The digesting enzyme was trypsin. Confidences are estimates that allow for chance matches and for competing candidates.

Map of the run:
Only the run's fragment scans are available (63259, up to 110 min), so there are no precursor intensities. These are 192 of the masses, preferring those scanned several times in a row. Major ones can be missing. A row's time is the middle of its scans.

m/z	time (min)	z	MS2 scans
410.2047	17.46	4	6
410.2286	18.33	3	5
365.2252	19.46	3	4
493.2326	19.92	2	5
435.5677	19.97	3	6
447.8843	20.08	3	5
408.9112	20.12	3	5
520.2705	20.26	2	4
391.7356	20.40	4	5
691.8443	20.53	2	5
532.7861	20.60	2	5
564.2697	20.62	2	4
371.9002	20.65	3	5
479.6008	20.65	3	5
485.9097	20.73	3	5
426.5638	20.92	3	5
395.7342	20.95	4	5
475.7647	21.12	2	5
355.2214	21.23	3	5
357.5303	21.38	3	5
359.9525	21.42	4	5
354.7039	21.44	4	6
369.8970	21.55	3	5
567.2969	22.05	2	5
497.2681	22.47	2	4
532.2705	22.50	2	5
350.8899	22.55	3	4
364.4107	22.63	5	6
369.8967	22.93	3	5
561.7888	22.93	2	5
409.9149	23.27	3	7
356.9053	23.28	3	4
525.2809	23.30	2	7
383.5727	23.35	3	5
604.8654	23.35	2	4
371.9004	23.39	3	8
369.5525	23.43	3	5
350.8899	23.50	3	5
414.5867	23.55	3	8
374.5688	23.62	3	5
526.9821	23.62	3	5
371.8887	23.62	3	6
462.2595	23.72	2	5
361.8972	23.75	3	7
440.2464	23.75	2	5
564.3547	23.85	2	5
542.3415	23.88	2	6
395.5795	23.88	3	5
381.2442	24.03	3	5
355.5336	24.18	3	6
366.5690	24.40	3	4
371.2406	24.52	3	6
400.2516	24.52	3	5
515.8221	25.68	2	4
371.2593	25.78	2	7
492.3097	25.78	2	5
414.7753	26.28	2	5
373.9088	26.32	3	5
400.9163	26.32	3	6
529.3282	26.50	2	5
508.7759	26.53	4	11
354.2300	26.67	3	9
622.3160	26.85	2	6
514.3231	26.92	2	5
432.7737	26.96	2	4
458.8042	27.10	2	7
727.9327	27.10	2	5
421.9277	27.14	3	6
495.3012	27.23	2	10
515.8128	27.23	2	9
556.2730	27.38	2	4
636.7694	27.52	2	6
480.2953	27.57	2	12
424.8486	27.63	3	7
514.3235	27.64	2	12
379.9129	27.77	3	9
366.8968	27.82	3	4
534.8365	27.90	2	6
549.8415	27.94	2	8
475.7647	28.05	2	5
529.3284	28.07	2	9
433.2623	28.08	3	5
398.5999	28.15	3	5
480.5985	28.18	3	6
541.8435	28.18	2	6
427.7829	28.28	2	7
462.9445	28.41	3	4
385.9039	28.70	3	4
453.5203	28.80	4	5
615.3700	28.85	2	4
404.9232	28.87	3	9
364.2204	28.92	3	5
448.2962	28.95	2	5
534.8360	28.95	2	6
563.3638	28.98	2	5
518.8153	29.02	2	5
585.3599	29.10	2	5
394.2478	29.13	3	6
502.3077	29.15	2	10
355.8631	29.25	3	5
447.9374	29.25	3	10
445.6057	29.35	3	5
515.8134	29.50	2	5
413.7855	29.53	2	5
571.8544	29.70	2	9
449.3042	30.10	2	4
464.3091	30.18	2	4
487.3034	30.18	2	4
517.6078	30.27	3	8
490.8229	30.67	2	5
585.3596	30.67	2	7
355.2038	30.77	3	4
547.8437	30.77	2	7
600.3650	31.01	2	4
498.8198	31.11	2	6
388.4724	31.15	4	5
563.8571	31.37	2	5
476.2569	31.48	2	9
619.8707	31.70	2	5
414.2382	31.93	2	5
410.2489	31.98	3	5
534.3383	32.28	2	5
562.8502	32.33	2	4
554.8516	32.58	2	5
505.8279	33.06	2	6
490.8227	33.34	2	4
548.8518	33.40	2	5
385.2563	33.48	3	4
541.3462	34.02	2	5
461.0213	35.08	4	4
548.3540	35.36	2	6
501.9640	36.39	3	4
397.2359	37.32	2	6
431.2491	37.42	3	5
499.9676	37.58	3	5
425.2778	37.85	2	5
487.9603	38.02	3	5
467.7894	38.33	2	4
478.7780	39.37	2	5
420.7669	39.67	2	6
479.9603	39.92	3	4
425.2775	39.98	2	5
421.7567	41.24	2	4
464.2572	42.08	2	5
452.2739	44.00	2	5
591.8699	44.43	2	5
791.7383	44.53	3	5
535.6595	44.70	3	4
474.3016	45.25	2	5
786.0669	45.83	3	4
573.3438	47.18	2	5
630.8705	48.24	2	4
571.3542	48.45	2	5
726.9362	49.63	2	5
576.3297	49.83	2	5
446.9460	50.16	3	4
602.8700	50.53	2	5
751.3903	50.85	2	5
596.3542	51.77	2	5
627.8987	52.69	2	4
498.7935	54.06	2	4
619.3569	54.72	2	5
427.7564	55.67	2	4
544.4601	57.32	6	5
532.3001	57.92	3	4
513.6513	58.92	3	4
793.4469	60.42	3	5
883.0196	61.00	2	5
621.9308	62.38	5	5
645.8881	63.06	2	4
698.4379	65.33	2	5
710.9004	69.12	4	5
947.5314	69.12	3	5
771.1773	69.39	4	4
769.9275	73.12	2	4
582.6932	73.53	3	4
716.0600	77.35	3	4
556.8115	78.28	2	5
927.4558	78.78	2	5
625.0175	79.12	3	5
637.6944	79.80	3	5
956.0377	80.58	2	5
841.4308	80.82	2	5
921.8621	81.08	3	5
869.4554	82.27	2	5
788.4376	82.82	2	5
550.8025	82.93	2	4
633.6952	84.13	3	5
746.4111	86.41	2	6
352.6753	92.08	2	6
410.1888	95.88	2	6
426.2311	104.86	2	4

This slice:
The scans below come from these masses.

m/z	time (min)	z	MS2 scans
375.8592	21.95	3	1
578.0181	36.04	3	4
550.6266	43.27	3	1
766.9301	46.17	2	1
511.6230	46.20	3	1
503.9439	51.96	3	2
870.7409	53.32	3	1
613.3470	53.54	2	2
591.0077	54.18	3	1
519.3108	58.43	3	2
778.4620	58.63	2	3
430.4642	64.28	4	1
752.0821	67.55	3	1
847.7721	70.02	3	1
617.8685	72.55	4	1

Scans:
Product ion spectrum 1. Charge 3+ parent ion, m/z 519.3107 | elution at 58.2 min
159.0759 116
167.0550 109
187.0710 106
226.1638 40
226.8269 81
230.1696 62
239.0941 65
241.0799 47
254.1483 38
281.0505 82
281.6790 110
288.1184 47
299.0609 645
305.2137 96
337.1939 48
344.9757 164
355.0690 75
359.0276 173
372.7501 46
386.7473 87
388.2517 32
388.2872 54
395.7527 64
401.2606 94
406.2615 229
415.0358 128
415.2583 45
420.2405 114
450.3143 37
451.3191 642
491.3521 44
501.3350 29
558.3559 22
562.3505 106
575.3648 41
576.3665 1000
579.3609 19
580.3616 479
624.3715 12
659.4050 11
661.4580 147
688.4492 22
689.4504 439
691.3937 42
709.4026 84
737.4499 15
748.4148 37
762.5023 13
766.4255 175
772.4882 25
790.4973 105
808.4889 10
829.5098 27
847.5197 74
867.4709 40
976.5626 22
Assignments:
y1 +K[TMTpro]	451.32
y1(2+)	226.16
y2 +E	580.36
y3 +E	709.40
y4 +G	766.43
y5 +T	867.47
b1 +[TMTpro]-T	406.26
b3 +LG	576.37
b4 +L	689.45
b5 +T	790.50
b6 +G	847.52
b7 +E	976.56
y2-H2O	562.35
y2-H2O(2+)	281.68
y3-H2O	691.39
y4-H2O	748.41
b2-H2O	501.34
b3-H2O	558.36
b5-H2O	772.49
b6-H2O	829.51
a2	491.35
a4	661.46
a5	762.50
internal TG	159.08
internal GE	187.07
internal TGE	288.12
whole tag	305.21
Peptide matches:
1. [TMTpro]-TLGLTGEEK[TMTpro]	0.99

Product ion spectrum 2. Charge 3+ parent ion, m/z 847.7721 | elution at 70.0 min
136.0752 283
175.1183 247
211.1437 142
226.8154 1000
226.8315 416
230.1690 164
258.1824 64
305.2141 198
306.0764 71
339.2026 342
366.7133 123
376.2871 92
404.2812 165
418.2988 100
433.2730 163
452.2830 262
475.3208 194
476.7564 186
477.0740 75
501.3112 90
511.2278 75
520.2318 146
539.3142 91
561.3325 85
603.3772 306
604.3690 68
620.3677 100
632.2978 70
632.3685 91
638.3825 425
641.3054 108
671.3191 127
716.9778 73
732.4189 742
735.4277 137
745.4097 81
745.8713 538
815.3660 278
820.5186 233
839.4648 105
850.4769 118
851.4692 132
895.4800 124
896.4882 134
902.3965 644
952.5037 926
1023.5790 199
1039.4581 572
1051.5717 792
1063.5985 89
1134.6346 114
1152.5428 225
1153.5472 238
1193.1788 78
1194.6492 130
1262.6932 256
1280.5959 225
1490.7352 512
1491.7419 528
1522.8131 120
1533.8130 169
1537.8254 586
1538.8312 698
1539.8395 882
Assignments:
y1 +R	175.12
y5	671.32
y7 +GS	815.37
y8 +S	902.40
y9 +H	1039.46
y9(2+)	520.23
y10 +L	1152.54
y11 +Q	1280.60
y13 +PL	1490.74
y13(2+)	745.87
b1 +[TMTpro]-V	404.28
b2 +A	475.32
b3 +Q	603.38
b4 +E	732.42
b5 +Y	895.48
b6 +G	952.50
b7 +V	1051.57
y9-H2O(2+)	511.23
a1	376.29
a7	1023.58
internal PL	211.14
internal PLQ	339.20
internal PLQL	452.28
imm(Y)	136.08
whole tag	305.21
b5 M+1	896.49
y10 M+1	1153.55
y13 M+1	1491.74
Peptide matches:
1. [TMTpro]-VAQEYGVPLQLHSGSGFYER	0.99

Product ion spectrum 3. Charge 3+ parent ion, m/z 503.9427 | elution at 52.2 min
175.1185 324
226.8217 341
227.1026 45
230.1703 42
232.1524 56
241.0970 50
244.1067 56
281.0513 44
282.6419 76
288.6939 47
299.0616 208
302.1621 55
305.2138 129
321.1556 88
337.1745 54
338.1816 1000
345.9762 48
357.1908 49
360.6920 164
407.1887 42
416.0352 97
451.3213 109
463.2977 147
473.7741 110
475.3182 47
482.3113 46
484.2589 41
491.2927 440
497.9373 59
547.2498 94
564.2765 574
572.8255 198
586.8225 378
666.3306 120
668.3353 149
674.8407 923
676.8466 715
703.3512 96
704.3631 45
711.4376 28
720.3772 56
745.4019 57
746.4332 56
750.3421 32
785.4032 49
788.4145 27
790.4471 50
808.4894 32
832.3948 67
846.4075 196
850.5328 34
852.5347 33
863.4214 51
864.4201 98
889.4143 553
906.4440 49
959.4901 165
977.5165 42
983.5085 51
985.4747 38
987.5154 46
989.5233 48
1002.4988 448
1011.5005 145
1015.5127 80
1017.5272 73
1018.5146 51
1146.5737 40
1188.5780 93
Assignments:
y1 +R	175.12
y2 +Y	338.18
y4 +PE	564.28
y4(2+)	282.64
y5 +R	720.38
y5(2+)	360.69
y7 +GE	906.44
b1 +[TMTpro]-W	491.29
b4 +IGE	790.45
b5(2+) +R	473.77
b7(2+) +PE	586.82
y2-NH3	321.16
y4-NH3	547.25
y5-NH3	703.35
y6-NH3	832.39
y7-NH3	889.41
y8-NH3	1002.50
a1	463.30
p-H2O(3+)	497.94
internal PE	227.10
whole tag	305.21
Peptide matches:
1. [TMTpro]-WIGERPEYR	0.99

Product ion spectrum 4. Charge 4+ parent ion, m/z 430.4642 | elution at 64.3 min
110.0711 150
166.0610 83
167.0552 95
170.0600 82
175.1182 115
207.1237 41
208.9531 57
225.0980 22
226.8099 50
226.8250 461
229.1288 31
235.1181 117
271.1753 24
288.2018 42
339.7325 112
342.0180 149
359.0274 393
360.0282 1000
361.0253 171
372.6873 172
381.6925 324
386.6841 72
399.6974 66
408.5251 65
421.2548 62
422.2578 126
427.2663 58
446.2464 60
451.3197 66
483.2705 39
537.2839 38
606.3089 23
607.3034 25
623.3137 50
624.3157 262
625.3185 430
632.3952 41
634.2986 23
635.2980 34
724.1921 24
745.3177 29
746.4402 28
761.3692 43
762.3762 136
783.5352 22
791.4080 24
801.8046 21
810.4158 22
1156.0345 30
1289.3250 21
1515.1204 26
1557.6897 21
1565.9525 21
Assignments: no assignments
Peptide matches: unknown

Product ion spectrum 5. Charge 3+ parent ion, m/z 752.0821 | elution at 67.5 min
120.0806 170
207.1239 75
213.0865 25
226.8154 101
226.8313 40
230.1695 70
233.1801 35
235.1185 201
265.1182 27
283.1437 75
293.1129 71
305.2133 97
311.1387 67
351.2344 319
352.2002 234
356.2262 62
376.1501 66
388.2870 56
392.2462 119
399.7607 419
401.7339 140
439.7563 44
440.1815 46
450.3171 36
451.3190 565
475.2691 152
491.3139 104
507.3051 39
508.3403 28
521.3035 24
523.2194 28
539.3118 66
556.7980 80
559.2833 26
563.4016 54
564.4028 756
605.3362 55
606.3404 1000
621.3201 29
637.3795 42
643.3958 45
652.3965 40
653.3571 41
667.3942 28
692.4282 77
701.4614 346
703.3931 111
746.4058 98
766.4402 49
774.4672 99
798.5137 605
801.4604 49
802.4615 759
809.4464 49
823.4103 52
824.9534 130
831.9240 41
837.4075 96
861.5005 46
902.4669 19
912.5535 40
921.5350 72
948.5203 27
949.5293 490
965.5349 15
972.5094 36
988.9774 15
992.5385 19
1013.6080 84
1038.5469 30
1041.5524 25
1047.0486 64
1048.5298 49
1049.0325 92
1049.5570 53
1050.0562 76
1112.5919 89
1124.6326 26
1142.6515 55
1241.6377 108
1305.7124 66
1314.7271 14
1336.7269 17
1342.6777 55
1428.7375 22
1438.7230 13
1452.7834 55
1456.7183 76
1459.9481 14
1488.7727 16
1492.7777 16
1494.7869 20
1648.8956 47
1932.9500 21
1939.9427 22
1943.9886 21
Assignments:
y1 +K[TMTpro]	451.32
y2 +L	564.40
y3 +H	701.46
y3(2+)	351.23
y4 +P	798.51
y4(2+)	399.76
y5 +N	912.55
y6 +T	1013.61
y6(2+)	507.31
y7 +E	1142.65
y8 +Y	1305.71
y8(2+)	653.36
y9 +F	1452.78
y11 +PV	1648.90
y11(2+)	824.95
b1 +[TMTpro]-S	392.25
b2 +V	491.31
b3 +D	606.34
b4 +P	703.39
b5 +V	802.46
b6 +F	949.53
b7 +Y	1112.59
b8 +E	1241.64
b9 +T	1342.68
b10 +N	1456.72
b13(2+) +PHL	902.47
y7-H2O	1124.63
b10-H2O	1438.72
b12-NH3(2+)	837.41
a5	774.47
a6	921.54
a10	1428.74
p-NH3(3+)	746.41
internal PH-CO	207.12
internal DP	213.09
internal PH	235.12
internal YE-CO	265.12
internal FY-CO	283.14
internal YE	293.11
internal FY	311.14
internal FYE	440.18
imm(F)	120.08
whole tag	305.21
Peptide matches:
1. [TMTpro]-SVDPVFYETNPHLK[TMTpro]	0.99

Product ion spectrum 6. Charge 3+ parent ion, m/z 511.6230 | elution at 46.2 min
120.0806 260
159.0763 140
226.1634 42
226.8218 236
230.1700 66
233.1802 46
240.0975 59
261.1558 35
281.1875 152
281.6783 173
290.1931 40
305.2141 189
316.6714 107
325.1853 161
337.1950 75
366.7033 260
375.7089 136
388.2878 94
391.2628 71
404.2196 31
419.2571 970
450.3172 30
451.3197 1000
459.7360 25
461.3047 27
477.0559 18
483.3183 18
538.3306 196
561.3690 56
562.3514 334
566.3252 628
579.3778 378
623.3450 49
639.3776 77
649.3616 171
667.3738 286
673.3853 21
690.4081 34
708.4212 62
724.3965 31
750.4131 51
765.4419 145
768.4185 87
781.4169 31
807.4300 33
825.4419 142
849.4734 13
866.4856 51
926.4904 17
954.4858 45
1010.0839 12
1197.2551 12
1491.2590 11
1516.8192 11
Assignments:
y1 +K[TMTpro]	451.32
y1(2+)	226.16
y2 +Q	579.38
y2(2+)	290.19
y3 +E	708.42
y4 +G	765.44
y5 +T	866.49
b1 +[TMTpro]-N	419.26
b2 +F	566.33
b3 +T	667.37
b4 +T	768.42
b5 +G	825.44
b6 +E	954.49
y2-H2O	561.37
y2-NH3	562.35
y2-NH3(2+)	281.68
y3-H2O	690.41
b3-H2O	649.36
b4-H2O	750.41
b5-H2O	807.43
a1	391.26
a2	538.33
a3	639.38
a6	926.49
internal TG	159.08
imm(F)	120.08
whole tag	305.21
Peptide matches:
1. [TMTpro]-NFTTGEQK[TMTpro]	0.99

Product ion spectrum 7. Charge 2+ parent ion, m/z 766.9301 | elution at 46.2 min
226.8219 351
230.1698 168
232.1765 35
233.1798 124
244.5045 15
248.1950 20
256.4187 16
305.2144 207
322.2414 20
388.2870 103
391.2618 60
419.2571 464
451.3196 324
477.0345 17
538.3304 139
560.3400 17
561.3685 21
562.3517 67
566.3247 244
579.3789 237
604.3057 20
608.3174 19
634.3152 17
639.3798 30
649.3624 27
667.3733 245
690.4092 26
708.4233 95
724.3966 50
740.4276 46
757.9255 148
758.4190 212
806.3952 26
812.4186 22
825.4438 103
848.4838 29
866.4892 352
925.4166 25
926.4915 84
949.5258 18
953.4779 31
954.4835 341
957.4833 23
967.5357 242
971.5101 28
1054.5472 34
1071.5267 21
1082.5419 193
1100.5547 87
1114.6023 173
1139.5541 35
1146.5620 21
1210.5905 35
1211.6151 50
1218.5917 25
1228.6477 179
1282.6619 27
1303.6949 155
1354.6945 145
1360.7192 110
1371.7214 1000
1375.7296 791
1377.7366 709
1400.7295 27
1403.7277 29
Same neutral mass as scan 6, in a different charge state and at about the same time. The peaks in common include scan 6's b2, b3, b5, b6, y1, y2, y3 and y5.
Assignments:
y1 +K[TMTpro]	451.32
y2 +Q	579.38
y3 +E	708.42
y5 +TG	866.49
y6 +T	967.54
y7 +F	1114.60
b1 +[TMTpro]-N	419.26
b2 +F	566.32
b3 +T	667.37
b5 +TG	825.44
b6 +E	954.48
b7 +Q	1082.54
y2-H2O	561.37
y2-NH3	562.35
y3-H2O	690.41
y5-H2O	848.48
y6-H2O	949.53
b3-H2O	649.36
a1	391.26
a2	538.33
a3	639.38
a6	926.49
a7	1054.55
p-H2O(2+)	757.93
p-NH3(2+)	758.42
whole tag	305.21
Peptide matches:
1. [TMTpro]-NFTTGEQK[TMTpro]	0.98

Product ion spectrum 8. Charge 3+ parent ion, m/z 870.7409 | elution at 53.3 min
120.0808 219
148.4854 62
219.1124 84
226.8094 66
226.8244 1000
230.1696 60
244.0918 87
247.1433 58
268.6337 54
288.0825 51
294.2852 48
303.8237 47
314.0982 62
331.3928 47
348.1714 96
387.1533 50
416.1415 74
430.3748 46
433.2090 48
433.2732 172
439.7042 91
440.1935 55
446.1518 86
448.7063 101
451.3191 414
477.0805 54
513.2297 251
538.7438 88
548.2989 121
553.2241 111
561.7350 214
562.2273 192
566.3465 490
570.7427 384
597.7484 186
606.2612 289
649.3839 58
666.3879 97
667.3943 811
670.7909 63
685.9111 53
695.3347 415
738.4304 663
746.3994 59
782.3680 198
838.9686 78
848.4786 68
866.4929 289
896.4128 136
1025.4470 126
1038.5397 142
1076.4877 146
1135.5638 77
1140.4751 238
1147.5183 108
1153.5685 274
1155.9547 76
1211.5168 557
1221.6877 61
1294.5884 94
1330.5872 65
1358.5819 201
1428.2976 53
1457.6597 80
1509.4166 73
Assignments:
y1 +K[TMTpro]	451.32
y2 +D	566.35
y3 +T	667.39
y4 +A	738.43
y6 +GA	866.49
y8 +GD	1038.54
y9 +D	1153.57
b1 +[TMTpro]-Q	433.27
b2 +D	548.30
b3 +M[Oxidation]	695.33
b4 +S	782.37
b5 +N	896.41
b6 +E	1025.45
b7 +D	1140.48
b8 +A	1211.52
b9 +F	1358.58
b10 +V	1457.66
y3-H2O	649.38
y6-H2O	848.48
y9-H2O	1135.56
b7-CH4SO	1076.49
b8-CH4SO	1147.52
b9-CH4SO	1294.59
a9	1330.59
internal AF	219.11
internal NE	244.09
internal FV	247.14
internal DGD	288.08
internal VDGD	387.15
internal DAFV	433.21
internal SNED	446.15
imm(F)	120.08
Peptide matches:
1. [TMTpro]-QDM[Oxidation]SNEDAFVDGDGAATDK[TMTpro]	0.99

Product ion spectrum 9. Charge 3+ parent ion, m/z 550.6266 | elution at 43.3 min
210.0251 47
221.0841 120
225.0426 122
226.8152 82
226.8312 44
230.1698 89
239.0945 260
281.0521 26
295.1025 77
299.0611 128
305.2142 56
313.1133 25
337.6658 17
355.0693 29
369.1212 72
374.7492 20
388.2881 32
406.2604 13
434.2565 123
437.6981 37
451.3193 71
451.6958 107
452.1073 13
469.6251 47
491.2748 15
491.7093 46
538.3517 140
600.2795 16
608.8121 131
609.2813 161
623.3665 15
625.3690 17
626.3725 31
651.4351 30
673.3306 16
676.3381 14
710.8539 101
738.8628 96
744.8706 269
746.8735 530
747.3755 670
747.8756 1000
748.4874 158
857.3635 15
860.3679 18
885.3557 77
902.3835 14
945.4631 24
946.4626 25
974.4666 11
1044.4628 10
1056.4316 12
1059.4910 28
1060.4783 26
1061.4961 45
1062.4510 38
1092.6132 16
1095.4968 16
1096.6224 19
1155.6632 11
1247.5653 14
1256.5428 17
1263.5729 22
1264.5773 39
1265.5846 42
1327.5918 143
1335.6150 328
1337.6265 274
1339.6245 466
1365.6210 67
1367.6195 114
Assignments: no assignments
Peptide matches: no reliable match

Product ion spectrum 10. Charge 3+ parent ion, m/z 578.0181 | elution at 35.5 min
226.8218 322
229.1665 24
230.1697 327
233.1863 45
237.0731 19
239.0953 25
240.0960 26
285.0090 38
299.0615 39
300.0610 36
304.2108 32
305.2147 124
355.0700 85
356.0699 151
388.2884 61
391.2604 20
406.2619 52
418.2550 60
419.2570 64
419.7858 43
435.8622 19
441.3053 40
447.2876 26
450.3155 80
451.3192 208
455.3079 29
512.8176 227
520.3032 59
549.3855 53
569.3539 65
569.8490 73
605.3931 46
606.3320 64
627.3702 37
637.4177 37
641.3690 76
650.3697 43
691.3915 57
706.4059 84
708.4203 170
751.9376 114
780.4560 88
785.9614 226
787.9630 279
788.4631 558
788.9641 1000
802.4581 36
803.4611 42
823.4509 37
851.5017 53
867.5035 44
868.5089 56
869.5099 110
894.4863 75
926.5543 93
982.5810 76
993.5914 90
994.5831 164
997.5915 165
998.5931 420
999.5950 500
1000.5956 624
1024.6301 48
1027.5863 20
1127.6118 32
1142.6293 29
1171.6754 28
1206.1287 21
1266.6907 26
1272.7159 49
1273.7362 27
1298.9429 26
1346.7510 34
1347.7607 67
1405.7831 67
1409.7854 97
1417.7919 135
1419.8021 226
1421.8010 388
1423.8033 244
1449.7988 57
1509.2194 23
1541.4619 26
Assignments:
y1 +K[TMTpro]	451.32
y3 +QE	708.42
y4 +D	823.45
y5 +A	894.49
b1 +[TMTpro]-T	406.26
b2(2+) +K[TMTpro]	419.79
b3(2+) +A	455.31
b4 +D	1024.63
b4(2+)	512.82
b6(2+) +QE	641.37
y3-NH3	691.39
whole tag	305.21
Peptide matches:
1. [TMTpro]-TK[TMTpro]ADQEK[TMTpro]	0.90

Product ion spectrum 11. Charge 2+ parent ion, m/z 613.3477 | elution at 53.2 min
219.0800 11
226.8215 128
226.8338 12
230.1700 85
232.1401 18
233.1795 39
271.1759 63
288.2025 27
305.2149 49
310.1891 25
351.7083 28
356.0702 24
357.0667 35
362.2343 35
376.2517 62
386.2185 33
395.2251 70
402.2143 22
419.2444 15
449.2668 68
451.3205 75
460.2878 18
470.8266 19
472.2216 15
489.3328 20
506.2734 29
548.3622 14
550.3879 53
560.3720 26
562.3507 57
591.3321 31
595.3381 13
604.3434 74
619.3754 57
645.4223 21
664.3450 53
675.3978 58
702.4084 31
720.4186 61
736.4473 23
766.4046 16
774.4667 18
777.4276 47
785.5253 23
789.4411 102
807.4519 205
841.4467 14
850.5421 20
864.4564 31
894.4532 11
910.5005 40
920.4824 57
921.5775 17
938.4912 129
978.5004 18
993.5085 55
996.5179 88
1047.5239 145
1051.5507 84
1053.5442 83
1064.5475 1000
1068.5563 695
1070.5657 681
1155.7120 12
Assignments:
y2 +IR	288.20
y3 +M	419.24
y4 +S	506.27
y6 +GT	664.35
y7 +L	777.43
y8 +S	864.46
b1 +[TMTpro]-G	362.23
b2 +S	449.27
b3 +L	562.35
b4 +G	619.38
b5 +T	720.42
b6 +S	807.45
b7 +M	938.49
y2-NH3	271.18
y3-NH3	402.21
b5-H2O	702.41
b6-H2O	789.44
b7-H2O	920.48
a7	910.50
p-H2O(2+)	604.34
whole tag	305.21
Peptide matches:
1. [TMTpro]-GSLGTSMIR	0.99

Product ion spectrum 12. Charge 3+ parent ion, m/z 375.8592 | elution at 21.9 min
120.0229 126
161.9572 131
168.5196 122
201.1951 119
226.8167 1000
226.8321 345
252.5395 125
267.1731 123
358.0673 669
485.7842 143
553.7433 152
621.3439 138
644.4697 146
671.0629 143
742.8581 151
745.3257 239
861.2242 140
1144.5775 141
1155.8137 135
Assignments: no assignments
Peptide matches: no reliable match

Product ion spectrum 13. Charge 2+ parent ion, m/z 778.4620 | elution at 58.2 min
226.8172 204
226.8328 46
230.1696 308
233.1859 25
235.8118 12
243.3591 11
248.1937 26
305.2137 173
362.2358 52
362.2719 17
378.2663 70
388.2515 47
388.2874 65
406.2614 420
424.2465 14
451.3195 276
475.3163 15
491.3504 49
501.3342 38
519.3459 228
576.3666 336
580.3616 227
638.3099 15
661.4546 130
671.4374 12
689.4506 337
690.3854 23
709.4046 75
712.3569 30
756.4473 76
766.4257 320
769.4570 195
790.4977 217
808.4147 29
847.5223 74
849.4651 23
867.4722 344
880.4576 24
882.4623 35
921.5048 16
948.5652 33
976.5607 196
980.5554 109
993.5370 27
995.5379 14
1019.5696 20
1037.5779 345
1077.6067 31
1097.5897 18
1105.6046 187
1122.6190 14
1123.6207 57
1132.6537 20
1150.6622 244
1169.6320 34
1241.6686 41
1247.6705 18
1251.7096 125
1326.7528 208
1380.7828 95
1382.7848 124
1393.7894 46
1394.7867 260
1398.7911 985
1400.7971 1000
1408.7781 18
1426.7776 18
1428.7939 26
Same neutral mass as scan 1, in a different charge state and at about the same time. Recurring here: that scan's b5, b6, b7, y1, y2, y3, y4 and y5.
Assignments:
y1 +K[TMTpro]	451.32
y2 +E	580.36
y3 +E	709.40
y4 +G	766.43
y5 +T	867.47
y6 +L	980.56
y7 +G	1037.58
y8 +L	1150.66
b1 +[TMTpro]-T	406.26
b2 +L	519.35
b3 +G	576.37
b4 +L	689.45
b5 +T	790.50
b6 +G	847.52
b7 +E	976.56
b8 +E	1105.60
y5-H2O	849.47
y7-H2O	1019.57
y8-H2O	1132.65
b2-H2O	501.33
b4-H2O	671.44
a1	378.27
a2	491.35
a4	661.45
a7	948.57
a8	1077.61
p-H2O(2+)	769.46
whole tag	305.21
Peptide matches:
1. [TMTpro]-TLGLTGEEK[TMTpro]	0.99

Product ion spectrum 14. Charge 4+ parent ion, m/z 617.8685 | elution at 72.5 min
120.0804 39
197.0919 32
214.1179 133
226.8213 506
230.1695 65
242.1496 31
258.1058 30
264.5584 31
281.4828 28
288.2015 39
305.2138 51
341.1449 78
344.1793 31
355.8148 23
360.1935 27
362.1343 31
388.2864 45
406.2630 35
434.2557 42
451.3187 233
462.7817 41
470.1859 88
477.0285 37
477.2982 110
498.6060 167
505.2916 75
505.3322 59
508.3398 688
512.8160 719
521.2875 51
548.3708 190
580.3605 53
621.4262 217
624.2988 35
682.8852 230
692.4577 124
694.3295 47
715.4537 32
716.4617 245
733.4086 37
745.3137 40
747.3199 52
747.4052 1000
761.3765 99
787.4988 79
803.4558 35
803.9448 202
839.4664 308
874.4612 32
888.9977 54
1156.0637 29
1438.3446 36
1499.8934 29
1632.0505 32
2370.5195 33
Assignments:
y1 +K[TMTpro]	451.32
y2 +G	508.34
y3 +L	621.43
y4 +A	692.46
b1 +[TMTpro]-T	406.26
b2 +D	521.29
b3(2+) +K[TMTpro]	477.30
b4(2+) +A	512.82
b7(2+) +PDQ	682.89
b8(2+) +E	747.41
b9(2+) +I	803.94
b10(2+) +A	839.47
b11(2+) +V	889.00
internal AVA	242.15
internal QE	258.11
internal PDQ	341.14
internal PDQE	470.19
whole tag	305.21
Peptide matches:
1. [TMTpro]-TDK[TMTpro]APDQEIAVALGK[TMTpro]	0.99

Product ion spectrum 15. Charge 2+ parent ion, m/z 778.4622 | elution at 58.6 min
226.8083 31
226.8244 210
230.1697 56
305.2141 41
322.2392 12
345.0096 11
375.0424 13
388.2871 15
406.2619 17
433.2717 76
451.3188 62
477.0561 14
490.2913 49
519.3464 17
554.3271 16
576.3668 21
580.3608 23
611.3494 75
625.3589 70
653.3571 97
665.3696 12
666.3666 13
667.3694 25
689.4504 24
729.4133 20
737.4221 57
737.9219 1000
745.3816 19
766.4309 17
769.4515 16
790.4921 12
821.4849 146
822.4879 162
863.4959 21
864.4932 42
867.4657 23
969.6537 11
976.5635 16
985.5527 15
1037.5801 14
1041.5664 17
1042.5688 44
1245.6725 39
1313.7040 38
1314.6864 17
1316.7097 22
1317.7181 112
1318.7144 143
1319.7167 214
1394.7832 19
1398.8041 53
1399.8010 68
Same precursor as scan 13 and at about the same time. The peaks in common include scan 13's b4, b5, b7, y1, y2, y4, y5 and y7.
Assignments:
y1 +K[TMTpro]	451.32
y2 +E	580.36
y4 +GE	766.43
y5 +T	867.47
y7 +GL	1037.58
b1 +[TMTpro]-T	406.26
b2 +L	519.35
b3 +G	576.37
b4 +L	689.45
b5 +T	790.49
b7 +GE	976.56
p-H2O(2+)	769.45
whole tag	305.21
Peptide matches:
1. [TMTpro]-TLGLTGEEK[TMTpro]	0.90

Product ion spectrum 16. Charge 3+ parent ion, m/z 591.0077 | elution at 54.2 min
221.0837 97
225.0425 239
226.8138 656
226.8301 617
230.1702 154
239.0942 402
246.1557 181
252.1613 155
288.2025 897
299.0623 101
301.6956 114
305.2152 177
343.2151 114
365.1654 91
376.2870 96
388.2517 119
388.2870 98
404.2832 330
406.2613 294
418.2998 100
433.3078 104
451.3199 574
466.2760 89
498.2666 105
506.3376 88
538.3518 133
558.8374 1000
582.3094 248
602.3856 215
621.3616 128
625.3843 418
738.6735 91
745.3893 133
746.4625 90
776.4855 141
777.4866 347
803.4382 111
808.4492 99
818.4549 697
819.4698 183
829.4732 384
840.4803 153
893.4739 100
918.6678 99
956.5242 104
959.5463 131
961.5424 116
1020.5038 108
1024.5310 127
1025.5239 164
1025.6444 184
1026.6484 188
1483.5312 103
Assignments:
y1 +K[TMTpro]	451.32
y2 +S	538.35
y3 +S	625.38
y6 +GSA	840.48
b1 +[TMTpro]-T	406.26
b3 +PV	602.39
b5 +TD	818.45
y1-H2O	433.31
whole tag	305.22
Peptide matches:
1. [TMTpro]-TPVTDIGSASSK[TMTpro]	0.99

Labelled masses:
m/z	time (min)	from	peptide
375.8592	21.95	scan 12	unassigned
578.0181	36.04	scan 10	[TMTpro]-TK[TMTpro]ADQEK[TMTpro]
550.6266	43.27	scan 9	unassigned
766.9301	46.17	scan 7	[TMTpro]-NFTTGEQK[TMTpro]
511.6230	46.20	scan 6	[TMTpro]-NFTTGEQK[TMTpro]
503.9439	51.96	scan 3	[TMTpro]-WIGERPEYR
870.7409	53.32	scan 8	[TMTpro]-QDM[Oxidation]SNEDAFVDGDGAATDK[TMTpro]
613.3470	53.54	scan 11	[TMTpro]-GSLGTSMIR
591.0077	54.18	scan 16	[TMTpro]-TPVTDIGSASSK[TMTpro]
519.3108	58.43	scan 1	[TMTpro]-TLGLTGEEK[TMTpro]
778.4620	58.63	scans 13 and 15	[TMTpro]-TLGLTGEEK[TMTpro]
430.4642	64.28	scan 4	unassigned
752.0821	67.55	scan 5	[TMTpro]-SVDPVFYETNPHLK[TMTpro]
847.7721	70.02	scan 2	[TMTpro]-VAQEYGVPLQLHSGSGFYER
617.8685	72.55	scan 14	[TMTpro]-TDK[TMTpro]APDQEIAVALGK[TMTpro]